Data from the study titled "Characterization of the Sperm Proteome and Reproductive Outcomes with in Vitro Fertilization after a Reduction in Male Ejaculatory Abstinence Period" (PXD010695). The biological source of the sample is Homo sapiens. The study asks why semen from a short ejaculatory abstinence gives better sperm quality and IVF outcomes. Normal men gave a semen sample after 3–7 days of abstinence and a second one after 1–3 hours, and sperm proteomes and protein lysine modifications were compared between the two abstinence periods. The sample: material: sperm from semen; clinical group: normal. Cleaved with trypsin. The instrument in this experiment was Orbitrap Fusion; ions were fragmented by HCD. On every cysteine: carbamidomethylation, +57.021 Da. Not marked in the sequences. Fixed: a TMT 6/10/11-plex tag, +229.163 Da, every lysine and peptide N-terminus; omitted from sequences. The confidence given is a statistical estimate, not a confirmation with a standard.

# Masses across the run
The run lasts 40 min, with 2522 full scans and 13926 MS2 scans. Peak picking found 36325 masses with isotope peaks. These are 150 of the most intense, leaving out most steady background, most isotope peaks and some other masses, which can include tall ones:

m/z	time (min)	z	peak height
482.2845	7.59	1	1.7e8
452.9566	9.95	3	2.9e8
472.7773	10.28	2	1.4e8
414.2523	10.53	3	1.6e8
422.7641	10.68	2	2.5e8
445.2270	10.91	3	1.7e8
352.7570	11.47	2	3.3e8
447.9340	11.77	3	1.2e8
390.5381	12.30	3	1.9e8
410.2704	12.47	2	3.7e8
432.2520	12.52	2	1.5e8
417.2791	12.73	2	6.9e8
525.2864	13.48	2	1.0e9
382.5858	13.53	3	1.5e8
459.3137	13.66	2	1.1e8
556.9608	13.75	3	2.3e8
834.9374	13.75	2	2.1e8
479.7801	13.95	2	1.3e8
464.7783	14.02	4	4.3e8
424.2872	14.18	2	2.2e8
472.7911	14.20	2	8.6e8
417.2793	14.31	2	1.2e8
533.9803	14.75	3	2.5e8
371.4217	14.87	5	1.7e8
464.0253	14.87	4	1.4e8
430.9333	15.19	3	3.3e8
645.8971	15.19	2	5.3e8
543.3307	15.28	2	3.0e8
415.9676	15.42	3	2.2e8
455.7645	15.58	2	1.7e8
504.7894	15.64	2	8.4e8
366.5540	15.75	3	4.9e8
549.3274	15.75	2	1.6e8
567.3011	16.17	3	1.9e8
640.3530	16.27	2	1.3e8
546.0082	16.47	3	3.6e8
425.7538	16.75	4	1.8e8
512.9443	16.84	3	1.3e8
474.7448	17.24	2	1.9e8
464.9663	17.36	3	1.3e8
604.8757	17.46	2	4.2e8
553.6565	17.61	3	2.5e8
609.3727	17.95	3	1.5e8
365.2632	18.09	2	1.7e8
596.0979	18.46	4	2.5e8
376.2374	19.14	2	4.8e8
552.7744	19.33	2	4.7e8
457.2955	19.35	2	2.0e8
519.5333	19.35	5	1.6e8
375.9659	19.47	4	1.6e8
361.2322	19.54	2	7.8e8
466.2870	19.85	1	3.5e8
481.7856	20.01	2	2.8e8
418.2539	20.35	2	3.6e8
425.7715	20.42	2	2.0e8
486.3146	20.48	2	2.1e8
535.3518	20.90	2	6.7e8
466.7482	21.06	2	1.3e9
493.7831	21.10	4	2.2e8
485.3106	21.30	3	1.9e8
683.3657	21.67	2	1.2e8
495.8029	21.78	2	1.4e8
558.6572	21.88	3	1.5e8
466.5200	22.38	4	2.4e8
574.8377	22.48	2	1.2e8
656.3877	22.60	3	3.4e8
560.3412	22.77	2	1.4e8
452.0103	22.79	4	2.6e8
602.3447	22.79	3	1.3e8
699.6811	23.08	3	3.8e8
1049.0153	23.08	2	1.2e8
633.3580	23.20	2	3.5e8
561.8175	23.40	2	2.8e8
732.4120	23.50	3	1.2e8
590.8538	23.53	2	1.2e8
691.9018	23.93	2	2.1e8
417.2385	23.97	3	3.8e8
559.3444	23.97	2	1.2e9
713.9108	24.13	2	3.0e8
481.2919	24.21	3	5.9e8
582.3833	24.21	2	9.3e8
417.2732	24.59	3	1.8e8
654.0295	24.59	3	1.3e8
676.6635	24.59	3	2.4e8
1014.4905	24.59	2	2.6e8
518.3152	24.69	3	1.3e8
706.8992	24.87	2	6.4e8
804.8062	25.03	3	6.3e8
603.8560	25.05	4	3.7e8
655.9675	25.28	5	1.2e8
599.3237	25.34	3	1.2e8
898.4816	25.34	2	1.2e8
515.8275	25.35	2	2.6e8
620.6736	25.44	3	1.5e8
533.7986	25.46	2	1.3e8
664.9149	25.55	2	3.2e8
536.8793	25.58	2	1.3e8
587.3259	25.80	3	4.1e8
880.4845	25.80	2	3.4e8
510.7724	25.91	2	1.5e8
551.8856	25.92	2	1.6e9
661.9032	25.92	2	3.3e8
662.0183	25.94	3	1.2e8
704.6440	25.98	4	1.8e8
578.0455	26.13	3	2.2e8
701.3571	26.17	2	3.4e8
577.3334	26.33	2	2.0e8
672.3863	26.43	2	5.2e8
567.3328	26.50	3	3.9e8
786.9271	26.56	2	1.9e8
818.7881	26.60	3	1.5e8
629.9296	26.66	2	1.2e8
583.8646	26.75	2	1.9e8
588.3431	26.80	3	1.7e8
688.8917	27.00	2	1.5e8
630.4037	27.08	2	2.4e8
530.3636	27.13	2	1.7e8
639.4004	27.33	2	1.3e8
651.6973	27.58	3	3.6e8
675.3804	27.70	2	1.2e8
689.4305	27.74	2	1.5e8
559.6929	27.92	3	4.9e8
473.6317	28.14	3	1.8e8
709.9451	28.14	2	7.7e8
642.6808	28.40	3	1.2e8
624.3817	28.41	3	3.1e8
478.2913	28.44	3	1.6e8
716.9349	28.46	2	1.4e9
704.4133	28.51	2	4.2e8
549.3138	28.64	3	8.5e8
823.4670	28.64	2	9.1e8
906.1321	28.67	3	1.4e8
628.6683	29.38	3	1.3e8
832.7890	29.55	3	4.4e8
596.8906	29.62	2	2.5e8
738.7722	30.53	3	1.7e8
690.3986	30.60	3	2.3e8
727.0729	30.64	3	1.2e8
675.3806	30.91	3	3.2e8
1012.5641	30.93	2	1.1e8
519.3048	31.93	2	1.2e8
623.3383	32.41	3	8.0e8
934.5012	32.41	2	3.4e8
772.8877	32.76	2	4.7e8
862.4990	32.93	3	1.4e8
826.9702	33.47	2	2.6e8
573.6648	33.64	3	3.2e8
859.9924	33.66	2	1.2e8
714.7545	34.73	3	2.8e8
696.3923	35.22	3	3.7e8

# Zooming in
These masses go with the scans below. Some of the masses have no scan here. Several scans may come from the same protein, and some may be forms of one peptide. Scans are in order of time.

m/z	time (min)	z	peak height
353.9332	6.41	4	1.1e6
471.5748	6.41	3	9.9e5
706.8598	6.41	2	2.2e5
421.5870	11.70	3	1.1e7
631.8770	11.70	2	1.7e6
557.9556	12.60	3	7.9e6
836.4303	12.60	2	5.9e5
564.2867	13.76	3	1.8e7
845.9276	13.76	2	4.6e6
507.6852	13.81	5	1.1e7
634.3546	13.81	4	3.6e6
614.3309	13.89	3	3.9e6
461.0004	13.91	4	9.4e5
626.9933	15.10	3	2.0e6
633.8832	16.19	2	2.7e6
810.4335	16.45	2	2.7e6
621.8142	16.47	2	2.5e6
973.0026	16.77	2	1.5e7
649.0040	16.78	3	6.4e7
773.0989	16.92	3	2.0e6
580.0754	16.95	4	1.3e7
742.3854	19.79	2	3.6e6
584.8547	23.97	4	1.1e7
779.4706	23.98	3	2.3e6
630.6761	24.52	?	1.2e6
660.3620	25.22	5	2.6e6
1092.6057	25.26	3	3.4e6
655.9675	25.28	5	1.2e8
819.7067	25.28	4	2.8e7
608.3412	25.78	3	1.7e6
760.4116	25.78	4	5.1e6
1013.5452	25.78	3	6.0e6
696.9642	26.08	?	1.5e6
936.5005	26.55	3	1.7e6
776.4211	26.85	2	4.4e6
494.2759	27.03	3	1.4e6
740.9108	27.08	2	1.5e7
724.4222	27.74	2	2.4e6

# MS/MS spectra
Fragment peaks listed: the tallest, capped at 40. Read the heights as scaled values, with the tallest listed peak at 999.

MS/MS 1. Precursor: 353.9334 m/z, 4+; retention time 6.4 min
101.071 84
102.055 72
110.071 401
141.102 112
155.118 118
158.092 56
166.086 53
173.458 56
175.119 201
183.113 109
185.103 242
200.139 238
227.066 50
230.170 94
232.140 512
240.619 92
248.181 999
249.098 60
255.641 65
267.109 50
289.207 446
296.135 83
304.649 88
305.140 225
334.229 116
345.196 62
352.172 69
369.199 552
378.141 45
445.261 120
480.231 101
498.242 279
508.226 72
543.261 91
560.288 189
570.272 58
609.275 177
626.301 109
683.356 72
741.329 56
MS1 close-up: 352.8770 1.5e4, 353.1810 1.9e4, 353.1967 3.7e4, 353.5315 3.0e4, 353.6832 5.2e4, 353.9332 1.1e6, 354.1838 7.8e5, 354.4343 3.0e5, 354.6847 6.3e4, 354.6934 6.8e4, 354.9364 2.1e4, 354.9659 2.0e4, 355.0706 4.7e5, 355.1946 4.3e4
Assignments:
| m/z | ion |
|---|---|
| 369.199 | y3 |
| 232.140 | y2 |
| 110.071 | immonium H |
| 498.242 | y4 |
| 185.103 | y3^2+ |
| 305.140 | y5-17^2+ |
| 175.119 | y1 |
| 609.275 | y5-17 |
| 626.301 | y5 |
| 480.231 | y4-18 |
| 230.170 | tag ion |
| 240.619 | y4-18^2+ |
| 304.649 | y5-18^2+ |
| 101.071 | immonium Q |
| 102.055 | immonium E |
| 352.172 | y3-17 |
| 249.098 | EH-18 internal |
| 741.329 | y6 |
| 158.092 | y1-17 |
| 267.109 | EH internal |
What it could be: {"NLSQDQEHGR": "99%"}

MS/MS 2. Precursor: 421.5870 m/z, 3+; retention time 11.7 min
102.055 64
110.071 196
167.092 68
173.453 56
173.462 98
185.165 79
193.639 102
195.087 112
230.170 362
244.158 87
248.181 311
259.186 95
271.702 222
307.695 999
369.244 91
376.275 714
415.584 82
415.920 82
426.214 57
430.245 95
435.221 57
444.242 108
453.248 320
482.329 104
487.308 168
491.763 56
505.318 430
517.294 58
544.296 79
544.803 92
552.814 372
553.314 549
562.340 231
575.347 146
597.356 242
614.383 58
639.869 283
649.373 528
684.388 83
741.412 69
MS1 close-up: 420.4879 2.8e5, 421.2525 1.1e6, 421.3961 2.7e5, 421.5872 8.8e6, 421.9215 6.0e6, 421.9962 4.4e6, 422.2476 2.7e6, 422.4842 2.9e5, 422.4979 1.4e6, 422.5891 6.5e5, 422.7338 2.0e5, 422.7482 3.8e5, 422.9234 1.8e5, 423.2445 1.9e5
Assignments:
| m/z | ion |
|---|---|
| 307.695 | b3^2+ |
| 376.275 | y1 |
| 649.373 | y4 |
| 505.318 | y2 |
| 230.170 | tag ion |
| 597.356 | b3-17 |
| 562.340 | y3 |
| 487.308 | y2-18 |
| 444.242 | b6^2+ |
| 482.329 | b2-17 |
| 193.639 | b1^2+ |
| 244.158 | y2-18^2+ |
| 684.388 | b4-17 |
| 415.920 | precursor-18^3+ isotope |
| 415.584 | precursor-18^3+ |
| 741.412 | b5-17 |
| 102.055 | immonium E |
| 614.383 | b3 |
What it could be: {"RLN[+0.9840]SGEK": "99%"}

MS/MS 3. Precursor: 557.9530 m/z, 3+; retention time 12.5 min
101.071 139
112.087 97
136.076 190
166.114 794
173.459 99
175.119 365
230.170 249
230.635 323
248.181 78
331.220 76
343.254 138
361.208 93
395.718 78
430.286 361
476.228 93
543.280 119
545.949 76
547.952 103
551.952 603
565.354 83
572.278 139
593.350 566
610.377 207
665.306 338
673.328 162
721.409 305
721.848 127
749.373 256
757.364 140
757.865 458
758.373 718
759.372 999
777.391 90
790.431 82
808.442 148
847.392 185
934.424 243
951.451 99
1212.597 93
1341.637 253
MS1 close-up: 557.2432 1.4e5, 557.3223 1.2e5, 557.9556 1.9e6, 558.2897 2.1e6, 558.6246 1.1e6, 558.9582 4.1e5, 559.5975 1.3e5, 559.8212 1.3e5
Assignments:
| m/z | ion |
|---|---|
| 759.372 | y6-18 |
| 166.114 | y2^2+ |
| 551.952 | precursor-18^3+ |
| 593.350 | b3 |
| 175.119 | y1 |
| 430.286 | b2 |
| 665.306 | y11^2+ |
| 230.635 | y3^2+ |
| 721.409 | b4 |
| 749.373 | b11^2+ |
| 1341.637 | b10 |
| 230.170 | tag ion |
| 934.424 | y8-17 |
| 136.076 | immonium Y |
| 847.392 | y7-17 |
| 673.328 | y5-17 |
| 808.442 | b5 |
| 572.278 | y4-17 |
| 101.071 | immonium Q |
| 343.254 | b1 |
| 951.451 | y8 |
| 112.087 | immonium R-17 |
| 1212.597 | b9 |
| 476.228 | y8^2+ |
| 777.391 | y6 |
| 565.354 | a3 |
| 790.431 | b5-18 |
| 331.220 | y2 |
What it could be: {"ISYQSSSTEERR": "90%"}

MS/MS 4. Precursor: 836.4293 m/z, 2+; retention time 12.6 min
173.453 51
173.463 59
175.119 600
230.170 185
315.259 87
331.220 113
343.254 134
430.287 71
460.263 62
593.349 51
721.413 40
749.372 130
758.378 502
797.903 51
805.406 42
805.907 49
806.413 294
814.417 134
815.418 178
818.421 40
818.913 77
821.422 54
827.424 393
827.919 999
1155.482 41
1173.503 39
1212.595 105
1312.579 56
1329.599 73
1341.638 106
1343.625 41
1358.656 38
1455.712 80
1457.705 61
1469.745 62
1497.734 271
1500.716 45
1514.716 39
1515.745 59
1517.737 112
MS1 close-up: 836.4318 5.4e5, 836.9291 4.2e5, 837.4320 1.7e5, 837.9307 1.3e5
Same neutral mass as scan 3, at another charge and at about the same time. The peaks in common include that scan's b2, b3, b4, b9, b10, b11^2+, y1 and y2.
Assignments:
| m/z | ion |
|---|---|
| 827.919 | precursor-17^2+ |
| 175.119 | y1 |
| 827.424 | precursor-18^2+ |
| 1497.734 | b11 |
| 230.170 | tag ion |
| 343.254 | b1 |
| 749.372 | b11^2+ |
| 331.220 | y2 |
| 1341.638 | b10 |
| 1212.595 | b9 |
| 315.259 | a1 |
| 1329.599 | y11 |
| 430.287 | b2 |
| 460.263 | y3 |
| 1469.745 | a11 |
| 1312.579 | y11-17 |
| 593.349 | b3 |
| 721.413 | b4 |
What it could be: {"ISYQSSSTEERR": "99%"}

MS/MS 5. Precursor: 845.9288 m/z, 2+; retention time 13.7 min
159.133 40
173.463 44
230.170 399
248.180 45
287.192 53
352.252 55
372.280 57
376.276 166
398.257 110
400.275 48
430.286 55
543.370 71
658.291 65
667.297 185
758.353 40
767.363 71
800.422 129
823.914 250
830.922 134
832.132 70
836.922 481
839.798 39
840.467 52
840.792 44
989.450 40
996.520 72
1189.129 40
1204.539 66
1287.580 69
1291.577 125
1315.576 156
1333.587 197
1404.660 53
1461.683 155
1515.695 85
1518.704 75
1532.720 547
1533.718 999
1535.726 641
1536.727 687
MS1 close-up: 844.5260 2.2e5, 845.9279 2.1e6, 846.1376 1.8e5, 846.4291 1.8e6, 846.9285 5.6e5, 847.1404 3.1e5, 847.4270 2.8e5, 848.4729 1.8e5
Assignments:
| m/z | ion |
|---|---|
| 836.922 | precursor-18^2+ |
| 230.170 | tag ion |
| 376.276 | y1 |
| 1315.576 | b10 |
| 1291.577 | y9 |
| 1287.580 | a10 |
| 1204.539 | y8 |
| 372.280 | a2 |
| 1404.660 | y10 |
| 287.192 | b1 |
| 400.275 | b2 |
| 989.450 | y6 |
What it could be: {"GLSSQCSNTEK + a sodium ion in place of a proton (+21.982 Da) (site open)": "70%"}

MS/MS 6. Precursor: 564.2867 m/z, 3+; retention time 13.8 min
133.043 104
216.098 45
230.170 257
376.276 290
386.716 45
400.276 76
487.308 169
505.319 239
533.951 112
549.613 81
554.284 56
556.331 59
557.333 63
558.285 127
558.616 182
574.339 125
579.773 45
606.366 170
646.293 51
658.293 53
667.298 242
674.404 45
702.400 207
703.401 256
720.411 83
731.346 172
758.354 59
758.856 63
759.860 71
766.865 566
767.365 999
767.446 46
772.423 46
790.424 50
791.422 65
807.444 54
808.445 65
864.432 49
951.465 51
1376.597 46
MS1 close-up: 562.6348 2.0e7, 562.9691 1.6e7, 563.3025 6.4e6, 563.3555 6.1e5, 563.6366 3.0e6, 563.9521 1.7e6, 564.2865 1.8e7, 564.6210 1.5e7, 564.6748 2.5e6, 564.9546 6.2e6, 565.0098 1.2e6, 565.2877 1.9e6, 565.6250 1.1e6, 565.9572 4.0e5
Assignments: no assignments
What it could be: no confident match

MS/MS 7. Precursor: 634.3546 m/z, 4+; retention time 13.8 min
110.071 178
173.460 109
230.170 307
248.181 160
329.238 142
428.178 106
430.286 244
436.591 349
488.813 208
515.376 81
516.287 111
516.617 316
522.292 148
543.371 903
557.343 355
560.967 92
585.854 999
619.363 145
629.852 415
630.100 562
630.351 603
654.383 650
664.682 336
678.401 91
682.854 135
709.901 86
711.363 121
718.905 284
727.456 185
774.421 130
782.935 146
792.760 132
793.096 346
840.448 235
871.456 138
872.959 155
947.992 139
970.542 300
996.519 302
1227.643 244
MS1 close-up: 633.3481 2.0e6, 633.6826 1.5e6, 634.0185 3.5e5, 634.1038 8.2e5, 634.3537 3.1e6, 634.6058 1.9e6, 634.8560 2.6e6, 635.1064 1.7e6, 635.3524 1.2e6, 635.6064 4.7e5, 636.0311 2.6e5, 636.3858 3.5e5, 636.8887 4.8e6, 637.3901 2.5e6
Assignments:
| m/z | ion |
|---|---|
| 585.854 | y6^2+ |
| 543.371 | b3 |
| 654.383 | y7^2+ |
| 630.351 | precursor-17^4+ isotope |
| 630.100 | precursor-17^4+ |
| 629.852 | precursor-18^4+ |
| 557.343 | y5^2+ |
| 436.591 | y7^3+ |
| 664.682 | y13^3+ |
| 230.170 | tag ion |
| 996.519 | y13^2+ |
| 970.542 | b7 |
| 718.905 | y8^2+ |
| 1227.643 | b9 |
| 430.286 | b2 |
| 840.448 | y10^2+ |
| 488.813 | y4^2+ |
| 727.456 | b5 |
| 110.071 | immonium H |
| 522.292 | y9^3+ |
| 782.935 | y9^2+ |
| 619.363 | y3 |
| 329.238 | b1 |
| 947.992 | y12^2+ |
| 682.854 | b10^2+ |
| 774.421 | y9-17^2+ |
| 711.363 | b11^2+ |
| 428.178 | PSQD internal |
| 709.901 | y8-18^2+ |
| 515.376 | a3 |
What it could be: {"VTIPSQDQEHGHKENK": "99%"}

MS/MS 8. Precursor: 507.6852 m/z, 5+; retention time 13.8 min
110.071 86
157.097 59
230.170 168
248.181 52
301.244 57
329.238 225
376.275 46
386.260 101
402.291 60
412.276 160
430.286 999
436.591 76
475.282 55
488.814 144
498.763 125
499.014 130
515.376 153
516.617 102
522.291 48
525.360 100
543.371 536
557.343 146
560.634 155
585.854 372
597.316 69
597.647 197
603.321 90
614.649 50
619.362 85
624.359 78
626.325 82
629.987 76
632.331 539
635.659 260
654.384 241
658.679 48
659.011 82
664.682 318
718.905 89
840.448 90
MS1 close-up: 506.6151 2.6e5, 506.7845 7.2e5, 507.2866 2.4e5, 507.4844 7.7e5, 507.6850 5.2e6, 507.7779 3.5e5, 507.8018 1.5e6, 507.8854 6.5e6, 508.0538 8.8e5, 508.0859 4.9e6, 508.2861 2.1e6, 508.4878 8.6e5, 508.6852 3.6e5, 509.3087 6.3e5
The same neutral mass as scan 7, in a different charge state and at about the same time. Recurring here: scan 7's y5^2+, y6^2+, y7^2+, y7^3+, y8^2+, y9^3+, y10^2+ and y13^3+.
Assignments:
| m/z | ion |
|---|---|
| 430.286 | b2 |
| 632.331 | y12^3+ |
| 543.371 | b3 |
| 585.854 | y6^2+ |
| 664.682 | y13^3+ |
| 654.384 | y7^2+ |
| 329.238 | b1 |
| 230.170 | tag ion |
| 412.276 | b2-18 |
| 560.634 | y10^3+ |
| 515.376 | a3 |
| 557.343 | y5^2+ |
| 488.814 | y4^2+ |
| 525.360 | b3-18 |
| 840.448 | y10^2+ |
| 603.321 | y11^3+ |
| 718.905 | y8^2+ |
| 110.071 | immonium H |
| 619.362 | y3 |
| 436.591 | y7^3+ |
| 402.291 | a2 |
| 301.244 | a1 |
| 522.291 | y9^3+ |
| 376.275 | y1 |
What it could be: {"VTIPSQDQEHGHKENK": "99%"}

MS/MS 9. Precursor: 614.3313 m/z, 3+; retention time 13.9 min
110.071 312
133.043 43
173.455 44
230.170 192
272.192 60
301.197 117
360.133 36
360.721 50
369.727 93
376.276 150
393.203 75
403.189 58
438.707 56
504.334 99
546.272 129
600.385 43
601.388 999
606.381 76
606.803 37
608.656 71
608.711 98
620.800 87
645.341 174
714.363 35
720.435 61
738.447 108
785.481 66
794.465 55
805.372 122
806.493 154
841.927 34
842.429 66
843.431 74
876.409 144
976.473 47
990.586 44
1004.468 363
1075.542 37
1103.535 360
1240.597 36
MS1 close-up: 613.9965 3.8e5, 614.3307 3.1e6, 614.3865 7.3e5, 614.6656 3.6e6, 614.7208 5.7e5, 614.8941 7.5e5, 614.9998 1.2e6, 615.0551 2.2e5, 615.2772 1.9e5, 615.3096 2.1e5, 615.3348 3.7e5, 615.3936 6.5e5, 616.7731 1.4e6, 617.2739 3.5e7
Assignments:
| m/z | ion |
|---|---|
| 601.388 | y3 |
| 1004.468 | b7 |
| 1103.535 | b8 |
| 110.071 | immonium H |
| 230.170 | tag ion |
| 645.341 | b4 |
| 376.276 | y1 |
| 876.409 | b6 |
| 546.272 | b3 |
| 805.372 | b5 |
| 301.197 | y3^2+ |
| 738.447 | y4 |
| 504.334 | y2 |
| 369.727 | y4^2+ |
| 620.800 | b9^2+ |
| 608.656 | precursor-17^3+ |
| 720.435 | y4-18 |
| 976.473 | a7 |
| 133.043 | immonium C(cam) |
| 1075.542 | a8 |
| 360.133 | CAQ internal |
| 1240.597 | b9 |
What it could be: {"SNDVCAQVHPQK": "99%"}

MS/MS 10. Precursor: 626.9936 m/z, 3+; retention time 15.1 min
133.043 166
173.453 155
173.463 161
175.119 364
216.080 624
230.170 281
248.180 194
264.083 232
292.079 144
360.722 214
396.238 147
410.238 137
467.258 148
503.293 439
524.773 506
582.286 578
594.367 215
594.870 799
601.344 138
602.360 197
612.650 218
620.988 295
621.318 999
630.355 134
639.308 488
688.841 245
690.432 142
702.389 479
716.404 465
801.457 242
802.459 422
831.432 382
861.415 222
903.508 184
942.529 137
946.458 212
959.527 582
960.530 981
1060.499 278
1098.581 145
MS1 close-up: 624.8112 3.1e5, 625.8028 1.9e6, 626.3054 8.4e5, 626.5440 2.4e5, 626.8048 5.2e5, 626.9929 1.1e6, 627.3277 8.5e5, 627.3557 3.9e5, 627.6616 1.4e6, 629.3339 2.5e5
Assignments:
| m/z | ion |
|---|---|
| 621.318 | precursor-17^3+ |
| 582.286 | b8^2+ |
| 524.773 | b7^2+ |
| 639.308 | b9^2+ |
| 716.404 | y6 |
| 503.293 | y4 |
| 831.432 | y7 |
| 175.119 | y1 |
| 620.988 | precursor-18^3+ |
| 230.170 | tag ion |
| 1060.499 | y9 |
| 688.841 | b10^2+ |
| 801.457 | b5-18 |
| 946.458 | y8 |
| 602.360 | y5 |
| 467.258 | b6^2+ |
| 410.238 | b5^2+ |
| 630.355 | b3-17 |
What it could be: {"RFNTANDDNVTQVR": "99%"}

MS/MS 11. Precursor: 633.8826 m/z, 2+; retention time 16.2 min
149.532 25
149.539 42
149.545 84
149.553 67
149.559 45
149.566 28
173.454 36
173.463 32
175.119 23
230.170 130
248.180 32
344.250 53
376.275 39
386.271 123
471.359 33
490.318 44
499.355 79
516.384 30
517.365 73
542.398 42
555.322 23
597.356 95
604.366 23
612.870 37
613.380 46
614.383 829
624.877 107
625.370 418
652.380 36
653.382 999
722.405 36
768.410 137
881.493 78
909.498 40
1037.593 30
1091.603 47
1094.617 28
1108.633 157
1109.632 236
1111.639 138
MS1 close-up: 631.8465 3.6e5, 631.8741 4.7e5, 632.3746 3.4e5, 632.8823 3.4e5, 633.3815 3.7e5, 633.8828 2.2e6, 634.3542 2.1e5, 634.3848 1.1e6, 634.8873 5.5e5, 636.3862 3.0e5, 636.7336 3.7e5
Assignments:
| m/z | ion |
|---|---|
| 653.382 | y4 |
| 614.383 | b3 |
| 625.370 | precursor-17^2+ |
| 768.410 | y5 |
| 230.170 | tag ion |
| 386.271 | b1 |
| 624.877 | precursor-18^2+ |
| 597.356 | b3-17 |
| 499.355 | b2 |
| 881.493 | y6 |
| 490.318 | y3 |
| 376.275 | y1 |
| 471.359 | a2 |
What it could be: {"RLN[+0.9840]YGGK": "98%"}

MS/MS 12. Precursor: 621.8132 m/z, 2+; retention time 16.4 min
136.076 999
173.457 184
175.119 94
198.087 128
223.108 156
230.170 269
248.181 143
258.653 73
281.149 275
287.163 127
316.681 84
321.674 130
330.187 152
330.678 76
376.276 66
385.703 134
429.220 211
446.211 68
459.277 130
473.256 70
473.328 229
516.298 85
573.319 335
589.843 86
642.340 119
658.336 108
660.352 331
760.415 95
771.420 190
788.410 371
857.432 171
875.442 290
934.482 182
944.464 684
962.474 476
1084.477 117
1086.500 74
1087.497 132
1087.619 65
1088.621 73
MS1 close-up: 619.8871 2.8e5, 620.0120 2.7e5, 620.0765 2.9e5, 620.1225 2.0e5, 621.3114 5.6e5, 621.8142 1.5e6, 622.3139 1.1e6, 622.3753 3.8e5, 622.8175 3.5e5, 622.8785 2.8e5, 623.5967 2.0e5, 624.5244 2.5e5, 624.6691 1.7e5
Assignments:
| m/z | ion |
|---|---|
| 136.076 | immonium Y |
| 944.464 | b8-18 |
| 962.474 | b8 |
| 788.410 | b6 |
| 573.319 | b4 |
| 660.352 | b5 |
| 875.442 | b7 |
| 281.149 | y2 |
| 230.170 | tag ion |
| 934.482 | a8 |
| 857.432 | b7-18 |
| 459.277 | b2 |
| 642.340 | b5-18 |
| 760.415 | a6 |
| 516.298 | b3 |
What it could be: {"TQGGSQSSYV": "99%"}

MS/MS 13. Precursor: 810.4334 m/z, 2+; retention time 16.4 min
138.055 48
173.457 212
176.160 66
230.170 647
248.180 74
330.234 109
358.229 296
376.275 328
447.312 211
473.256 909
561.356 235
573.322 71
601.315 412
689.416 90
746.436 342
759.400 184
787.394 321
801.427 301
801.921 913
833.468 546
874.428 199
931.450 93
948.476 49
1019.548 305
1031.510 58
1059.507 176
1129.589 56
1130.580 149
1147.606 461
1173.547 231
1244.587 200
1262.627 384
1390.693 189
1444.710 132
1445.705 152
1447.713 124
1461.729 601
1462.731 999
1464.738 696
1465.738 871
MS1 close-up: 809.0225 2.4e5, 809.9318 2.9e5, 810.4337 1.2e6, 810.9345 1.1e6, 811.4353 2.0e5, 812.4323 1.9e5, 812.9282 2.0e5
Assignments:
| m/z | ion |
|---|---|
| 801.921 | precursor-17^2+ |
| 473.256 | b2 |
| 230.170 | tag ion |
| 833.468 | y6 |
| 1147.606 | y8 |
| 601.315 | b3 |
| 1262.627 | y9 |
| 746.436 | y5 |
| 376.275 | y1 |
| 787.394 | b4 |
| 1019.548 | y7 |
| 801.427 | precursor-18^2+ |
| 358.229 | b1 |
| 561.356 | y3 |
| 1173.547 | b8 |
| 447.312 | y2 |
| 1244.587 | b9 |
| 874.428 | b5 |
| 759.400 | a4 |
| 1059.507 | b7 |
| 1130.580 | y8-17 |
| 330.234 | a1 |
| 931.450 | b6 |
| 689.416 | y4 |
| 573.322 | a3 |
| 1031.510 | a7 |
| 1129.589 | y8-18 |
What it could be: {"QDQWSGQNAK": "99%"}

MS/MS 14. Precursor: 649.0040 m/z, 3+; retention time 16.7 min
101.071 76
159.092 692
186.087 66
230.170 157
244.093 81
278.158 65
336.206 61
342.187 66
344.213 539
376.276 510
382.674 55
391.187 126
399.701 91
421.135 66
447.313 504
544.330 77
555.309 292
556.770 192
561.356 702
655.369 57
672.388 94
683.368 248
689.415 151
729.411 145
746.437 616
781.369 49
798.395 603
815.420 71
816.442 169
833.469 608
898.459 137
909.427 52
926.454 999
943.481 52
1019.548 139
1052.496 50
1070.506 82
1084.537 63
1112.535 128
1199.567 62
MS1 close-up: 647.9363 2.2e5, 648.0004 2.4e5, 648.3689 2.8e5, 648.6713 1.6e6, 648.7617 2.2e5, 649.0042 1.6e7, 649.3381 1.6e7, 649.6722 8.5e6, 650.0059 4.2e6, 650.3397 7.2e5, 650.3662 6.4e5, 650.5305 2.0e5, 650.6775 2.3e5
Compared with scan 13, this peptide measures about 325.14 Da heavier. Recurring here: that scan's y1, y2, y3, y4, y5, y6 and y7. Moved by the same mass: scan 13's b1 to 683.368 (b4 here), b2 to 798.395 (b5 here), b3 to 926.454 (b6 here), b4 to 1112.535 (b7 here), b5 to 1199.567 (b8 here).
Assignments:
| m/z | ion |
|---|---|
| 926.454 | b6 |
| 561.356 | y3 |
| 159.092 | immonium W |
| 746.437 | y5 |
| 833.469 | y6 |
| 798.395 | b5 |
| 344.213 | b1 |
| 376.276 | y1 |
| 447.313 | y2 |
| 555.309 | b3 |
| 683.368 | b4 |
| 816.442 | y6-17 |
| 230.170 | tag ion |
| 689.415 | y4 |
| 729.411 | y5-17 |
| 1019.548 | y7 |
| 898.459 | a6 |
| 1112.535 | b7 |
| 672.388 | y4-17 |
| 244.093 | QD internal |
| 544.330 | y3-17 |
| 101.071 | immonium Q |
| 186.087 | GQ internal |
| 1084.537 | a7 |
| 1199.567 | b8 |
| 655.369 | a4 |
| 909.427 | b6-17 |
| 781.369 | b5-17 |
What it could be: {"NPNQDQWSGQNAK": "99%"}

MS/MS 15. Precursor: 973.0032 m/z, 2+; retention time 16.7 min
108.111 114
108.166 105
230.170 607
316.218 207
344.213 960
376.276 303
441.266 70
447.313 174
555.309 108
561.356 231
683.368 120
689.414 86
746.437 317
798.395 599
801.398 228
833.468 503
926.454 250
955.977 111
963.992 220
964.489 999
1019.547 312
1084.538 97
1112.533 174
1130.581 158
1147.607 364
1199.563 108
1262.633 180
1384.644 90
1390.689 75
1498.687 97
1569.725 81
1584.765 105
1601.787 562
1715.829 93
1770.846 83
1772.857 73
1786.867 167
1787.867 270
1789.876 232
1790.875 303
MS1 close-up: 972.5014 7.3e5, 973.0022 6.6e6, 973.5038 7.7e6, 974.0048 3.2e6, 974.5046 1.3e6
Same neutral mass as scan 14, in a different charge state and at about the same time. The peaks in common include that scan's b8, y1, y2, y3, y4, y5, y6 and y7.
Assignments:
| m/z | ion |
|---|---|
| 964.489 | precursor-17^2+ |
| 344.213 | b1 |
| 230.170 | tag ion |
| 798.395 | b5 |
| 1601.787 | y12 |
| 833.468 | y6 |
| 1147.607 | y8 |
| 746.437 | y5 |
| 1019.547 | y7 |
| 376.276 | y1 |
| 926.454 | b6 |
| 561.356 | y3 |
| 801.398 | y12^2+ |
| 963.992 | precursor-18^2+ |
| 316.218 | a1 |
| 1262.633 | y9 |
| 447.313 | y2 |
| 1112.533 | b7 |
| 1130.581 | y8-17 |
| 683.368 | b4 |
| 555.309 | b3 |
| 1199.563 | b8 |
| 1584.765 | y12-17 |
| 1084.538 | a7 |
| 1498.687 | b11 |
| 1384.644 | b10 |
| 689.414 | y4 |
| 1569.725 | b12 |
| 1390.689 | y10 |
| 441.266 | b2 |
What it could be: {"NPNQDQWSGQNAK": "99%"}

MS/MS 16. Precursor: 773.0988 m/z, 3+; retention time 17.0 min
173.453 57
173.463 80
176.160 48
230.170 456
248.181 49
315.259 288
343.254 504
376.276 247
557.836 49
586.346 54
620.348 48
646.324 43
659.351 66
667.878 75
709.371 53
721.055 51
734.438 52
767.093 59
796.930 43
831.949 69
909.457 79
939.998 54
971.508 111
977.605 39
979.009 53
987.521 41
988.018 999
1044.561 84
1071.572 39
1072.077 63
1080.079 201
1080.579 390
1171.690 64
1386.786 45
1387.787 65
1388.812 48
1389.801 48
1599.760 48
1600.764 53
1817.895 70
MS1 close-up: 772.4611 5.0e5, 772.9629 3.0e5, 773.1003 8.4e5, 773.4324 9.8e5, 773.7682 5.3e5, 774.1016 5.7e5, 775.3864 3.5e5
Assignments:
| m/z | ion |
|---|---|
| 988.018 | y13^2+ |
| 343.254 | b1 |
| 230.170 | tag ion |
| 315.259 | a1 |
| 376.276 | y1 |
| 971.508 | b13^2+ |
| 667.878 | y7^2+ |
| 831.949 | y10^2+ |
| 1171.690 | y6 |
| 767.093 | precursor-18^3+ |
| 586.346 | y6^2+ |
| 979.009 | y13-18^2+ |
| 557.836 | y5^2+ |
| 620.348 | y3 |
| 977.605 | y4 |
What it could be: {"IPSQAQEYGHKEN[+0.9840]K": "95%"}

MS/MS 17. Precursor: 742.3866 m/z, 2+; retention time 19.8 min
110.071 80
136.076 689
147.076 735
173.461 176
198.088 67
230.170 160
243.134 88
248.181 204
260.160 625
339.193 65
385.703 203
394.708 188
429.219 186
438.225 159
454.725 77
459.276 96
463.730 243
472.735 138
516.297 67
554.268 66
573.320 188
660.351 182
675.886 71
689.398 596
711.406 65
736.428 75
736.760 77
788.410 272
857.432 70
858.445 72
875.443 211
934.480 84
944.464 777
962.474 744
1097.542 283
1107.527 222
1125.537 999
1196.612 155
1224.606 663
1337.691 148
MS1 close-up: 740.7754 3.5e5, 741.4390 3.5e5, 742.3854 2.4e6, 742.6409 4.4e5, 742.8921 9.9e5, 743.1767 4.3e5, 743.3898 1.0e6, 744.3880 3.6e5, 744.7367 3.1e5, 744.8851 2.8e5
Compared with scan 12, this peptide measures about 241.15 Da heavier. The peaks in common include that scan's b2, b3, b4, b5, b6, b7 and b8.
Assignments:
| m/z | ion |
|---|---|
| 1125.537 | b9 |
| 944.464 | b8-18 |
| 962.474 | b8 |
| 147.076 | y1 |
| 136.076 | immonium Y |
| 1224.606 | b10 |
| 260.160 | y2 |
| 1097.542 | a9 |
| 788.410 | b6 |
| 1107.527 | b9-18 |
| 875.443 | b7 |
| 573.320 | b4 |
| 660.351 | b5 |
| 230.170 | tag ion |
| 1196.612 | a10 |
| 1337.691 | b11 |
| 459.276 | b2 |
| 243.134 | y2-17 |
| 934.480 | a8 |
| 857.432 | b7-18 |
| 516.297 | b3 |
What it could be: {"TQGGSQSSYVLQ": "99%"}

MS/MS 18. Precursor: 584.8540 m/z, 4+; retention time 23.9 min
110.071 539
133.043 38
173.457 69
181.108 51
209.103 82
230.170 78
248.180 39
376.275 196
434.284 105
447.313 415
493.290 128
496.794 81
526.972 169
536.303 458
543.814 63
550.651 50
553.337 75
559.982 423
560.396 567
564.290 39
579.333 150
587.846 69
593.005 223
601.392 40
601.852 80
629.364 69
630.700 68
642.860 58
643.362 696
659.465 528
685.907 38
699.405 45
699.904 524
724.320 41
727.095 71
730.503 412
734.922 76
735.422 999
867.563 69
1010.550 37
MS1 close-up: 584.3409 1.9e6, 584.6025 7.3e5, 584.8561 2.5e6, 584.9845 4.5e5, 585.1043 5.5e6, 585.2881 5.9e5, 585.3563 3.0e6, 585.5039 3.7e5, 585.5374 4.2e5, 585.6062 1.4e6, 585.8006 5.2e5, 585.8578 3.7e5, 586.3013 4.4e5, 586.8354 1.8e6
Assignments:
| m/z | ion |
|---|---|
| 735.422 | b10^2+ |
| 643.362 | b8^2+ |
| 560.396 | y3 |
| 110.071 | immonium H |
| 659.465 | y4 |
| 699.904 | b9^2+ |
| 536.303 | b11^3+ |
| 559.982 | b12^3+ |
| 447.313 | y2 |
| 730.503 | y5 |
| 593.005 | b13^3+ |
| 376.275 | y1 |
| 579.333 | b7^2+ |
| 493.290 | b5^2+ |
| 434.284 | y6^2+ |
| 209.103 | AH internal |
| 230.170 | tag ion |
| 867.563 | y6 |
| 630.700 | b14^3+ |
| 543.814 | b6^2+ |
| 181.108 | AH-28 internal |
What it could be: {"KGPEDTAQLAHAVLAK": "99%"}

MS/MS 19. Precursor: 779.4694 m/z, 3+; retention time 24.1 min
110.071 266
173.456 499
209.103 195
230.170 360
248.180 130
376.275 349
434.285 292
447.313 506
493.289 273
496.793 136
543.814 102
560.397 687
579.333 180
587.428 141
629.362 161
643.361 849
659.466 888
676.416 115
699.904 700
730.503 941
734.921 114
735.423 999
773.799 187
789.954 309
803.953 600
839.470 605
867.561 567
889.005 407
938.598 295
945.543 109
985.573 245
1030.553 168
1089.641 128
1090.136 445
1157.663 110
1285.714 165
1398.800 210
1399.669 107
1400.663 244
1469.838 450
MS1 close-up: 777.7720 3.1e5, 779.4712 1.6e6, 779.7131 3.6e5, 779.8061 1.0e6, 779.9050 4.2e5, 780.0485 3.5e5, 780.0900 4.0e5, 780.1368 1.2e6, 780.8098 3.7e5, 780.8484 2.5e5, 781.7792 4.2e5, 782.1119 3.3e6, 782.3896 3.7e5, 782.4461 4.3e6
The same neutral mass as scan 18, at another charge and at about the same time. The peaks in common include scan 18's b10^2+, y1, y2, y3, y4, y5, y6 and y6^2+.
Assignments:
| m/z | ion |
|---|---|
| 735.423 | b10^2+ |
| 730.503 | y5 |
| 659.466 | y4 |
| 643.361 | b8^2+ |
| 699.904 | b9^2+ |
| 560.397 | y3 |
| 839.470 | b12^2+ |
| 803.953 | b11^2+ |
| 867.561 | y6 |
| 447.313 | y2 |
| 1469.838 | b10 |
| 889.005 | b13^2+ |
| 230.170 | tag ion |
| 376.275 | y1 |
| 938.598 | y7 |
| 434.285 | y6^2+ |
| 493.289 | b5^2+ |
| 110.071 | immonium H |
| 985.573 | b5 |
| 1398.800 | b9 |
| 209.103 | AH internal |
| 773.799 | precursor-17^3+ |
| 579.333 | b7^2+ |
| 1285.714 | b8 |
| 587.428 | b1 |
| 676.416 | y11^2+ |
| 1157.663 | b7 |
| 945.543 | b14^2+ |
| 543.814 | b6^2+ |
What it could be: {"KGPEDTAQLAHAVLAK": "99%"}

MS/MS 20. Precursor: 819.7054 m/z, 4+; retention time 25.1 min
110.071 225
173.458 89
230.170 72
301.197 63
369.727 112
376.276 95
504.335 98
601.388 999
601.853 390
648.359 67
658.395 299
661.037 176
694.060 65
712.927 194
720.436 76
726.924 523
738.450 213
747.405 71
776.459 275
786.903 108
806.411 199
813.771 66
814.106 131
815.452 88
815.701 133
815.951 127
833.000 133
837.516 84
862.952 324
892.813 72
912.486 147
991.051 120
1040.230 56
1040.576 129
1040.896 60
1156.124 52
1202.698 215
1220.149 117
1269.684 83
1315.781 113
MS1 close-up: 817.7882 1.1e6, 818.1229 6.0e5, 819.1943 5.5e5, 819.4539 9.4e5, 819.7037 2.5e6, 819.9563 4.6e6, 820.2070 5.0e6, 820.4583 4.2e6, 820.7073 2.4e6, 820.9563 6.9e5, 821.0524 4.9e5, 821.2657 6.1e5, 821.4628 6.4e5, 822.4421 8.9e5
Relative to scan 9, this peptide measures about 1434.82 Da heavier. Recurring here: scan 9's y1, y2, y3, y3^2+, y4 and y4^2+.
Assignments:
| m/z | ion |
|---|---|
| 601.388 | y3 |
| 726.924 | b8^2+ |
| 601.853 | b6^2+ |
| 862.952 | y13^2+ |
| 658.395 | b7^2+ |
| 776.459 | b9^2+ |
| 110.071 | immonium H |
| 1202.698 | b6 |
| 738.450 | y4 |
| 806.411 | y12^2+ |
| 661.037 | b13^3+ |
| 912.486 | y14^2+ |
| 833.000 | b10^2+ |
| 815.701 | precursor-17^4+ isotope |
| 814.106 | b17^3+ isotope |
| 815.951 | precursor-17^4+ 2nd isotope |
| 991.051 | b13^2+ |
| 1220.149 | b17^2+ |
| 1315.781 | b7 |
| 369.727 | y4^2+ |
| 504.335 | y2 |
| 376.276 | y1 |
| 815.452 | precursor-17^4+ |
| 837.516 | y5 |
| 1269.684 | b18^2+ |
| 720.436 | y4-18 |
| 230.170 | tag ion |
| 747.405 | b15^3+ |
| 648.359 | y9^2+ |
| 813.771 | b17^3+ |
| 694.060 | b14^3+ |
| 301.197 | y3^2+ |
| 1156.124 | b16^2+ |
What it could be: {"KLQCVDLHVISNDVCAQVHPQK": "99%"}

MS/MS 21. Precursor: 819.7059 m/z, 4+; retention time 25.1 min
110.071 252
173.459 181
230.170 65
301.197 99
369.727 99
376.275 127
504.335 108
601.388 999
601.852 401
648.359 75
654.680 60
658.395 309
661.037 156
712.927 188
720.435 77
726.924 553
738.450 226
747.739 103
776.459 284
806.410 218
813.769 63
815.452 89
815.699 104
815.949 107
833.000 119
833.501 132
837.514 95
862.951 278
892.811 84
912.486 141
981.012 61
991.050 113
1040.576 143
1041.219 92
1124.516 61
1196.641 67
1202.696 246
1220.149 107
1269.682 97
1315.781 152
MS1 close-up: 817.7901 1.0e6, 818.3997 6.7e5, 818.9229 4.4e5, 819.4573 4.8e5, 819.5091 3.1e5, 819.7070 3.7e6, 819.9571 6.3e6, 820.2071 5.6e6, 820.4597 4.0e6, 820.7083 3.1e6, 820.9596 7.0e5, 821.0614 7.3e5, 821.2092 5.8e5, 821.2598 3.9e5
Same precursor as scan 20 and at about the same time. Recurring here: scan 20's y3^2+, y4, y4^2+, y5, y9^2+, y12^2+, y13^2+ and y14^2+.
Assignments:
| m/z | ion |
|---|---|
| 601.388 | y3 |
| 726.924 | b8^2+ |
| 601.852 | b6^2+ |
| 658.395 | b7^2+ |
| 776.459 | b9^2+ |
| 862.951 | y13^2+ |
| 110.071 | immonium H |
| 1202.696 | b6 |
| 738.450 | y4 |
| 806.410 | y12^2+ |
| 661.037 | b13^3+ |
| 1315.781 | b7 |
| 1040.576 | b14^2+ |
| 912.486 | y14^2+ |
| 833.501 | b10^2+ isotope |
| 376.275 | y1 |
| 833.000 | b10^2+ |
| 991.050 | b13^2+ |
| 504.335 | y2 |
| 1220.149 | b17^2+ |
| 815.949 | precursor-17^4+ 2nd isotope |
| 815.699 | precursor-17^4+ isotope |
| 301.197 | y3^2+ |
| 369.727 | y4^2+ |
| 1269.682 | b18^2+ |
| 837.514 | y5 |
| 815.452 | precursor-17^4+ |
| 720.435 | y4-18 |
| 648.359 | y9^2+ |
| 1196.641 | y8 |
| 230.170 | tag ion |
| 813.769 | b17^3+ |
| 981.012 | y15^2+ |
What it could be: {"KLQCVDLHVISNDVCAQVHPQK": "99%"}

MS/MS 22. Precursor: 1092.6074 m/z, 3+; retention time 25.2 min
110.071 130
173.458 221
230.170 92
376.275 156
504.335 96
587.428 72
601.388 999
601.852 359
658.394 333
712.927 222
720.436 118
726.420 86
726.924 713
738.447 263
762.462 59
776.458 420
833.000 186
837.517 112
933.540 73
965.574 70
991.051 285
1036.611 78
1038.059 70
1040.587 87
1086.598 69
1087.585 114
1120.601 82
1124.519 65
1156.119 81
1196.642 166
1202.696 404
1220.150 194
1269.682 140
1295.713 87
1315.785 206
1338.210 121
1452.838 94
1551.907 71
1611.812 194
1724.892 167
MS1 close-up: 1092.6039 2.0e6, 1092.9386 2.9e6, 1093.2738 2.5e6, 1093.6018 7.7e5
The same neutral mass as scan 21, at another charge and at about the same time. Recurring here: scan 21's b17^2+, b18^2+, y1, y2, y3, y4, y5 and y8.
Assignments:
| m/z | ion |
|---|---|
| 601.388 | y3 |
| 726.924 | b8^2+ |
| 776.458 | b9^2+ |
| 1202.696 | b6 |
| 601.852 | b6^2+ |
| 658.394 | b7^2+ |
| 991.051 | b13^2+ |
| 738.447 | y4 |
| 1315.785 | b7 |
| 1611.812 | y12 |
| 1220.150 | b17^2+ |
| 833.000 | b10^2+ |
| 1724.892 | y13 |
| 1196.642 | y8 |
| 376.275 | y1 |
| 1269.682 | b18^2+ |
| 110.071 | immonium H |
| 1338.210 | b19^2+ |
| 720.436 | y4-18 |
| 837.517 | y5 |
| 504.335 | y2 |
| 1452.838 | b8 |
| 230.170 | tag ion |
| 1295.713 | y9 |
| 1040.587 | b14^2+ |
| 1120.601 | b15^2+ |
| 1156.119 | b16^2+ |
| 1036.611 | y7 |
| 933.540 | b12^2+ |
| 587.428 | b1 |
| 1551.907 | b9 |
| 965.574 | y6 |
| 1086.598 | precursor-18^3+ |
What it could be: {"KLQCVDLHVISNDVCAQVHPQK": "99%"}

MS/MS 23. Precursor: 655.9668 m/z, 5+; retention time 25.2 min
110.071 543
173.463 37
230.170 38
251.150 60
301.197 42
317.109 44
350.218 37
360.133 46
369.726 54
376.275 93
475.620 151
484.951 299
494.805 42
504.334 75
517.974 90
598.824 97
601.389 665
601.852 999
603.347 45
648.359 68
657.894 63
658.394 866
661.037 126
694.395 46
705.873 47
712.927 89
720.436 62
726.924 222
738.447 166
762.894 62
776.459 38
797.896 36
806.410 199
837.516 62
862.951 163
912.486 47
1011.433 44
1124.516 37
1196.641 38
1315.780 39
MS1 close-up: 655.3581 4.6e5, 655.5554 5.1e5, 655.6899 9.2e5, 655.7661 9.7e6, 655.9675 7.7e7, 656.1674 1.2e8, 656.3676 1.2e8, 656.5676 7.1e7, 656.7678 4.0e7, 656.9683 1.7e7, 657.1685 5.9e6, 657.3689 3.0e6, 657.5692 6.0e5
Same neutral mass as scan 22, at another charge and at about the same time. The peaks in common include scan 22's b8^2+, b9^2+, y1, y2, y3, y4, y5 and y8.
Assignments:
| m/z | ion |
|---|---|
| 601.852 | b6^2+ |
| 658.394 | b7^2+ |
| 601.389 | y3 |
| 110.071 | immonium H |
| 484.951 | b8^3+ |
| 726.924 | b8^2+ |
| 806.410 | y12^2+ |
| 738.447 | y4 |
| 862.951 | y13^2+ |
| 661.037 | b13^3+ |
| 598.824 | y8^2+ |
| 376.275 | y1 |
| 517.974 | b9^3+ |
| 504.334 | y2 |
| 648.359 | y9^2+ |
| 762.894 | y11^2+ |
| 837.516 | y5 |
| 720.436 | y4-18 |
| 251.150 | LH internal |
| 369.726 | y4^2+ |
| 912.486 | y14^2+ |
| 705.873 | y10^2+ |
| 360.133 | CAQ internal |
| 317.109 | SND internal |
| 301.197 | y3^2+ |
| 494.805 | b4^2+ |
| 1315.780 | b7 |
| 1196.641 | y8 |
| 776.459 | b9^2+ |
| 230.170 | tag ion |
| 350.218 | LHV internal |
| 797.896 | y12-17^2+ |
What it could be: {"KLQCVDLHVISNDVCAQVHPQK": "99%"}

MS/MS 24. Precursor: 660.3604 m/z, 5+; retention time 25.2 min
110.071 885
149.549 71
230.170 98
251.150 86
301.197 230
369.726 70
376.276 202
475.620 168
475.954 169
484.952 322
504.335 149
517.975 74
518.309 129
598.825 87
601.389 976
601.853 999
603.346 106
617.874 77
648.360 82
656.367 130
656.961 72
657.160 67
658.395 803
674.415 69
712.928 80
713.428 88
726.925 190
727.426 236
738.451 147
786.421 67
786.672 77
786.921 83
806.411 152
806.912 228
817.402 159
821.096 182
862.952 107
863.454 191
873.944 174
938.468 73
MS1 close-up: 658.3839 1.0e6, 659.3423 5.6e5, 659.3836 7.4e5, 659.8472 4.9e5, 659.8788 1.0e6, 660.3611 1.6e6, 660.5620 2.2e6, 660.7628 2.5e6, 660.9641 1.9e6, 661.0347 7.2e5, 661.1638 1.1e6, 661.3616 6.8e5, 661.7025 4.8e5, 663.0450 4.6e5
Compared with scan 22, the neutral mass is about 21.97 Da heavier. Recurring here: scan 22's b6^2+, b7^2+, b8^2+, y1, y2, y3 and y4.
Assignments:
| m/z | ion |
|---|---|
| 601.853 | b6^2+ |
| 601.389 | y3 |
| 110.071 | immonium H |
| 658.395 | b7^2+ |
| 484.952 | b8^3+ |
| 727.426 | b8^2+ isotope |
| 301.197 | y3^2+ |
| 376.276 | y1 |
| 726.925 | b8^2+ |
| 821.096 | b17^3+ |
| 873.944 | y13^2+ |
| 817.402 | y12^2+ |
| 504.335 | y2 |
| 738.451 | y4 |
| 518.309 | b9^3+ isotope |
| 230.170 | tag ion |
| 598.825 | y8^2+ |
| 251.150 | LH internal |
| 648.360 | y9^2+ |
| 517.975 | b9^3+ |
| 656.961 | precursor-17^5+ |
| 369.726 | y4^2+ |
| 657.160 | precursor-17^5+ isotope |
What it could be: {"KLQCVDLHVISNDVCAQVHPQK and a sodium ion in place of a proton (+21.982 Da), position not fixed by the fragments": "90%"}

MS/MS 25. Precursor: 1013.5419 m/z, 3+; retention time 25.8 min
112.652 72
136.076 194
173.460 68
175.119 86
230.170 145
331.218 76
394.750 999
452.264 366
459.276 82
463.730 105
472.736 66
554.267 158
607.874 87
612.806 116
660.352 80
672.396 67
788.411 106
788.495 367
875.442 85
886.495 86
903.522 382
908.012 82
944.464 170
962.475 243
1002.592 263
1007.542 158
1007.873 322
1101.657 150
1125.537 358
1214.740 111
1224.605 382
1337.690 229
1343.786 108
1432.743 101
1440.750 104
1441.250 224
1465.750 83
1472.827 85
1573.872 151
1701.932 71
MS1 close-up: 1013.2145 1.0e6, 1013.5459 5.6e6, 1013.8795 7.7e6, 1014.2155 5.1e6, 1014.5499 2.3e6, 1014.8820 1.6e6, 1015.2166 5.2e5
Against scan 17, this peptide measures about 1554.85 Da heavier. Recurring here: scan 17's b2, b5, b6, b7, b8, b9, b10 and b11. Moved by the same mass: scan 17's y1 to 1701.932 (y12 here).
Assignments:
| m/z | ion |
|---|---|
| 394.750 | y4^2+ |
| 903.522 | y5 |
| 1224.605 | b10 |
| 788.495 | y4 |
| 452.264 | y5^2+ |
| 1125.537 | b9 |
| 1007.873 | precursor-17^3+ |
| 1002.592 | y6 |
| 962.475 | b8 |
| 1337.690 | b11 |
| 136.076 | immonium Y |
| 944.464 | b8-18 |
| 1007.542 | precursor-18^3+ |
| 1573.872 | y11 |
| 1101.657 | y7 |
| 230.170 | tag ion |
| 1214.740 | y8 |
| 1343.786 | y9 |
| 788.411 | b6 |
| 1432.743 | b22^2+ |
| 607.874 | y8^2+ |
| 886.495 | y5-17 |
| 175.119 | y1 |
| 875.442 | b7 |
| 1472.827 | y10 |
| 1465.750 | b12 |
| 459.276 | b2 |
| 908.012 | y13^2+ |
| 660.352 | b5 |
| 331.218 | b1 |
| 1701.932 | y12 |
| 672.396 | y9^2+ |
What it could be: {"TQGGSQSSYVLQTEELVVN[+0.9840]KQQR": "98%"}

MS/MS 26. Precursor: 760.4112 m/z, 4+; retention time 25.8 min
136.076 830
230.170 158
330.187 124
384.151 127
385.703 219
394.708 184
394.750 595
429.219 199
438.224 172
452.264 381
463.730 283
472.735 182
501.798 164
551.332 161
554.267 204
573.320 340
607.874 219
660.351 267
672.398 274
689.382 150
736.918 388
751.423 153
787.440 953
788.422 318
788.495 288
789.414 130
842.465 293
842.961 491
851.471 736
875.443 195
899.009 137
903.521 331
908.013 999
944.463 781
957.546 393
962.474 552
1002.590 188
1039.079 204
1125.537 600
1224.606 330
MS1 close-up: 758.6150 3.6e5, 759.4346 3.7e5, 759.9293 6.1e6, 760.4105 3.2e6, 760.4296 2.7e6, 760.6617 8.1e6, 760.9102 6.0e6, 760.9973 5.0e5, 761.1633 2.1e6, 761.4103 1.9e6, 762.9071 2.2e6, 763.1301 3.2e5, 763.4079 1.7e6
The same neutral mass as scan 25, at another charge and at about the same time. Shared peaks include that scan's y4, y4^2+, y5, y5^2+, y6, y8^2+, y9^2+ and y13^2+.
Assignments:
| m/z | ion |
|---|---|
| 908.013 | y13^2+ |
| 787.440 | y11^2+ |
| 136.076 | immonium Y |
| 944.463 | b8-18 |
| 851.471 | y12^2+ |
| 1125.537 | b9 |
| 394.750 | y4^2+ |
| 962.474 | b8 |
| 842.961 | y12-17^2+ |
| 957.546 | y14^2+ |
| 736.918 | y10^2+ |
| 452.264 | y5^2+ |
| 573.320 | b4 |
| 903.521 | y5 |
| 1224.606 | b10 |
| 842.465 | y12-18^2+ |
| 788.495 | y4 |
| 672.398 | y9^2+ |
| 660.351 | b5 |
| 607.874 | y8^2+ |
| 1039.079 | y15^2+ |
| 875.443 | b7 |
| 1002.590 | y6 |
| 501.798 | y6^2+ |
| 551.332 | y7^2+ |
| 230.170 | tag ion |
| 899.009 | y13-18^2+ |
What it could be: {"TQGGSQSSYVLQTEELVVN[+0.9840]KQQR": "99%"}

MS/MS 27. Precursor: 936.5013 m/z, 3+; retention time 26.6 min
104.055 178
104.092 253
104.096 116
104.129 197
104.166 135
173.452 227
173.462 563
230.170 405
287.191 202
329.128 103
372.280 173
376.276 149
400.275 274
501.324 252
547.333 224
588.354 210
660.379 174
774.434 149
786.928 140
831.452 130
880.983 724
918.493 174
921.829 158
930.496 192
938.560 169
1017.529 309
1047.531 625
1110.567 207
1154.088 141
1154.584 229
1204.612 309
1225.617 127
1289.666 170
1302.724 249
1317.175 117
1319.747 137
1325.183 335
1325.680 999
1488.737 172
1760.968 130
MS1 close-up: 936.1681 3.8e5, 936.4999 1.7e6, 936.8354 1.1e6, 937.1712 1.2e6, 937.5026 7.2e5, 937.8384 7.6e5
Assignments:
| m/z | ion |
|---|---|
| 880.983 | y13^2+ |
| 1047.531 | b8 |
| 230.170 | tag ion |
| 1017.529 | y16^2+ |
| 1204.612 | y19^2+ |
| 400.275 | b2 |
| 501.324 | b3 |
| 1302.724 | y9-17 |
| 1154.584 | y18^2+ isotope |
| 547.333 | y7^2+ |
| 588.354 | b4 |
| 1110.567 | y17^2+ |
| 287.191 | b1 |
| 930.496 | precursor-18^3+ |
| 660.379 | y9^2+ |
| 918.493 | b7 |
| 372.280 | a2 |
| 1488.737 | b12 |
| 774.434 | b5 |
| 376.276 | y1 |
| 1154.088 | y18^2+ |
| 1319.747 | y9 |
| 831.452 | b6 |
| 1760.968 | y13 |
| 329.128 | PCA internal |
What it could be: {"GITSWGSEPCALPERPSLYTK": "99%"}

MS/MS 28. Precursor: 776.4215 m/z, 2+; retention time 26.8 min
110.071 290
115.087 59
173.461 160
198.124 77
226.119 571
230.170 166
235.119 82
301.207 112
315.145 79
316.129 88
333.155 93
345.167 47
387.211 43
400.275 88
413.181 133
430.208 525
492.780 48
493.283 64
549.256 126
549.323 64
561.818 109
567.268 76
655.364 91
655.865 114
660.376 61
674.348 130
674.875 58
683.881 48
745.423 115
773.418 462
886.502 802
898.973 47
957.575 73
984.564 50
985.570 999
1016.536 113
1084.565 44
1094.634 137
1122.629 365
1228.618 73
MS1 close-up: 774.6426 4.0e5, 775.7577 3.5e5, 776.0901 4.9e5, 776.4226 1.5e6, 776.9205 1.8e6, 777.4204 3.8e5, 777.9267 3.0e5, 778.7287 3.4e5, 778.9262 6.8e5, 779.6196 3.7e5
Assignments:
| m/z | ion |
|---|---|
| 985.570 | b8 |
| 886.502 | b7 |
| 226.119 | PQ internal |
| 430.208 | y3 |
| 773.418 | b6 |
| 1122.629 | b9 |
| 110.071 | immonium H |
| 230.170 | tag ion |
| 1094.634 | a9 |
| 413.181 | y3-17 |
| 674.348 | b5 |
| 549.256 | y4-18 |
| 745.423 | a6 |
| 301.207 | b1 |
| 561.818 | b9^2+ |
| 333.155 | y2 |
| 400.275 | b2 |
| 316.129 | y2-17 |
| 235.119 | HP internal |
| 315.145 | y2-18 |
| 198.124 | PQ-28 internal |
| 567.268 | y4 |
| 957.575 | a8 |
What it could be: {"AVCGGVLVHPQW": "99%"}

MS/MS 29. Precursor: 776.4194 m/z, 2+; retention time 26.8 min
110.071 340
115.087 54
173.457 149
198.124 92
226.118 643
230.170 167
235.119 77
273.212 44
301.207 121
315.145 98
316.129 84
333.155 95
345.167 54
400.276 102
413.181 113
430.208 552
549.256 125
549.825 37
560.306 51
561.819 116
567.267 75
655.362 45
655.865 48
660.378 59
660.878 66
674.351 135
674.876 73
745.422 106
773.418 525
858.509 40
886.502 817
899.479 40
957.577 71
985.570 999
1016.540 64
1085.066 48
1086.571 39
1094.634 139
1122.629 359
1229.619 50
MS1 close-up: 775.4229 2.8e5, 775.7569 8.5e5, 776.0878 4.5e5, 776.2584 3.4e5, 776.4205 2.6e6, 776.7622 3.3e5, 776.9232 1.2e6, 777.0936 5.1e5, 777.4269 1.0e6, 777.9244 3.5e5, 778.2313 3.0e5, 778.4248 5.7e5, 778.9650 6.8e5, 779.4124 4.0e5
Same precursor as scan 28 and at about the same time. Recurring here: that scan's b6, b7, b8, b9, b9^2+, y2, y3 and y4.
Assignments:
| m/z | ion |
|---|---|
| 985.570 | b8 |
| 886.502 | b7 |
| 226.118 | PQ internal |
| 430.208 | y3 |
| 773.418 | b6 |
| 1122.629 | b9 |
| 110.071 | immonium H |
| 230.170 | tag ion |
| 1094.634 | a9 |
| 674.351 | b5 |
| 549.256 | y4-18 |
| 301.207 | b1 |
| 561.819 | b9^2+ |
| 413.181 | y3-17 |
| 745.422 | a6 |
| 400.276 | b2 |
| 315.145 | y2-18 |
| 333.155 | y2 |
| 198.124 | PQ-28 internal |
| 316.129 | y2-17 |
| 235.119 | HP internal |
| 567.267 | y4 |
| 957.577 | a8 |
| 560.306 | b3 |
| 273.212 | a1 |
| 858.509 | a7 |
What it could be: {"AVCGGVLVHPQW": "99%"}

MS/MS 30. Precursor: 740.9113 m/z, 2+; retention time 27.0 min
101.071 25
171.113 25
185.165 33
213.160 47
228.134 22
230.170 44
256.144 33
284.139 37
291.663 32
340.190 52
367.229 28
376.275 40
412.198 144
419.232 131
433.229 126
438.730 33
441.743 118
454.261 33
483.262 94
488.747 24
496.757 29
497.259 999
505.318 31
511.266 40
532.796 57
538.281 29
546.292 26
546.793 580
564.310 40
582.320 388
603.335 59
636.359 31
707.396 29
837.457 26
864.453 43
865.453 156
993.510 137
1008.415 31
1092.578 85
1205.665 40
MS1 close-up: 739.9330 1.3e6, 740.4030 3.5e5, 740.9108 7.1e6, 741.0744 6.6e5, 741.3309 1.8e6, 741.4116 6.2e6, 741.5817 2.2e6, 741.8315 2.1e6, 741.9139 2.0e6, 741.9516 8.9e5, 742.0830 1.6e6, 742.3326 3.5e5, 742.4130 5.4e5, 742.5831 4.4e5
Assignments:
| m/z | ion |
|---|---|
| 497.259 | b6^2+ |
| 546.793 | b7^2+ |
| 582.320 | b3 |
| 865.453 | b5 |
| 412.198 | QPW internal |
| 993.510 | b6 |
| 433.229 | b5^2+ |
| 1092.578 | b7 |
| 603.335 | b8^2+ |
| 213.160 | VL internal |
| 230.170 | tag ion |
| 1205.665 | b8 |
| 511.266 | PWQV internal |
| 564.310 | b3-18 |
| 284.139 | PW internal |
| 256.144 | PW-28 internal |
| 454.261 | b2 |
| 185.165 | VL-28 internal |
| 538.281 | b7-17^2+ |
| 367.229 | b1 |
| 837.457 | a5 |
| 171.113 | VA internal |
| 101.071 | immonium Q |
| 488.747 | b6-17^2+ |
| 228.134 | QV internal |
What it could be: {"HSQPWQVLVAS": "99%"}

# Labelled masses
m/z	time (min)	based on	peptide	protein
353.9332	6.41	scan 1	NLSQDQEHGR	SEMG2
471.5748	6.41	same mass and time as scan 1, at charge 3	NLSQDQEHGR	SEMG2
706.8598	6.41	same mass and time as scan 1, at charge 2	NLSQDQEHGR	SEMG2
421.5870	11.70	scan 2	RLN[+0.9840]SGEK	SEMG2
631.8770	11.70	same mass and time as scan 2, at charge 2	RLN[+0.9840]SGEK	SEMG2
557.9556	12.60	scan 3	ISYQSSSTEERR	SEMG2 (or a close relative)
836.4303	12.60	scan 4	ISYQSSSTEERR	SEMG2 (or a close relative)
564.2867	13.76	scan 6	unknown	-
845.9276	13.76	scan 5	GLSSQCSNTEK and a sodium ion in place of a proton (+21.982 Da), position not fixed by the fragments (uncertain)	SEMG2, if the peptide is right
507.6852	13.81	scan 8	VTIPSQDQEHGHKENK	SEMG2
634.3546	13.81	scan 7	VTIPSQDQEHGHKENK	SEMG2
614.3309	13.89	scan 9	SNDVCAQVHPQK	KLK3
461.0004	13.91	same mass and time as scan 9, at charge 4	SNDVCAQVHPQK	KLK3
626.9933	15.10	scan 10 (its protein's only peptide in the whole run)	RFNTANDDNVTQVR	CAT (rests on one peptide)
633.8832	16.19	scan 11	RLN[+0.9840]YGGK	SEMG2
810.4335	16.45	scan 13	QDQWSGQNAK	SEMG2
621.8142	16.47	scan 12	TQGGSQSSYV	SEMG2
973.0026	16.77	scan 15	NPNQDQWSGQNAK	SEMG2
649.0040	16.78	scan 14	NPNQDQWSGQNAK	SEMG2
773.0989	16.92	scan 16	IPSQAQEYGHKEN[+0.9840]K	SEMG2
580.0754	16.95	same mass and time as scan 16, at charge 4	IPSQAQEYGHKEN[+0.9840]K	SEMG2
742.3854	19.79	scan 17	TQGGSQSSYVLQ	SEMG2
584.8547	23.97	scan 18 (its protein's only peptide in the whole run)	KGPEDTAQLAHAVLAK	STXBP2 (rests on one peptide)
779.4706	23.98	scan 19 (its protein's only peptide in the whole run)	KGPEDTAQLAHAVLAK	STXBP2 (rests on one peptide)
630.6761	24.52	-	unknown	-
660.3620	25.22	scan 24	KLQCVDLHVISNDVCAQVHPQK and a sodium ion in place of a proton (+21.982 Da), position not fixed by the fragments	KLK3
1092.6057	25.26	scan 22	KLQCVDLHVISNDVCAQVHPQK	KLK3
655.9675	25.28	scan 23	KLQCVDLHVISNDVCAQVHPQK	KLK3
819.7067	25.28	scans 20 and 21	KLQCVDLHVISNDVCAQVHPQK	KLK3
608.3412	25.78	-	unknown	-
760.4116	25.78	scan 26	TQGGSQSSYVLQTEELVVN[+0.9840]KQQR	SEMG2
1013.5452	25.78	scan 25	TQGGSQSSYVLQTEELVVN[+0.9840]KQQR	SEMG2
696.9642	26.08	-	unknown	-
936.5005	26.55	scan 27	GITSWGSEPCALPERPSLYTK	KLK3
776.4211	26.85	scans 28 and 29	AVCGGVLVHPQW	KLK3
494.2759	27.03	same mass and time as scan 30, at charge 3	HSQPWQVLVAS	KLK3
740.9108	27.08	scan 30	HSQPWQVLVAS	KLK3
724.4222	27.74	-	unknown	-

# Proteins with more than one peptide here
- Scans 1, 2, 3, 4, 7, 8, 11, 12, 13, 14, 15, 16, 17, 25 and 26: 11 peptides of Semenogelin-2 (SEMG2, Q02383). These scans cover residues 186-208, 272-281, 392-423, 450-465, 477-483 and 512-524 of its 582 residues. 1 of the peptides could also come from a close relative. Scan 5 may belong here too.
- Scans 9, 20, 21, 22, 23, 24, 27, 28, 29 and 30: 5 peptides of Prostate-specific antigen (KLK3, P07288). These scans cover residues 34-44, 48-59, 170-191 and 225-245 of its 261 residues.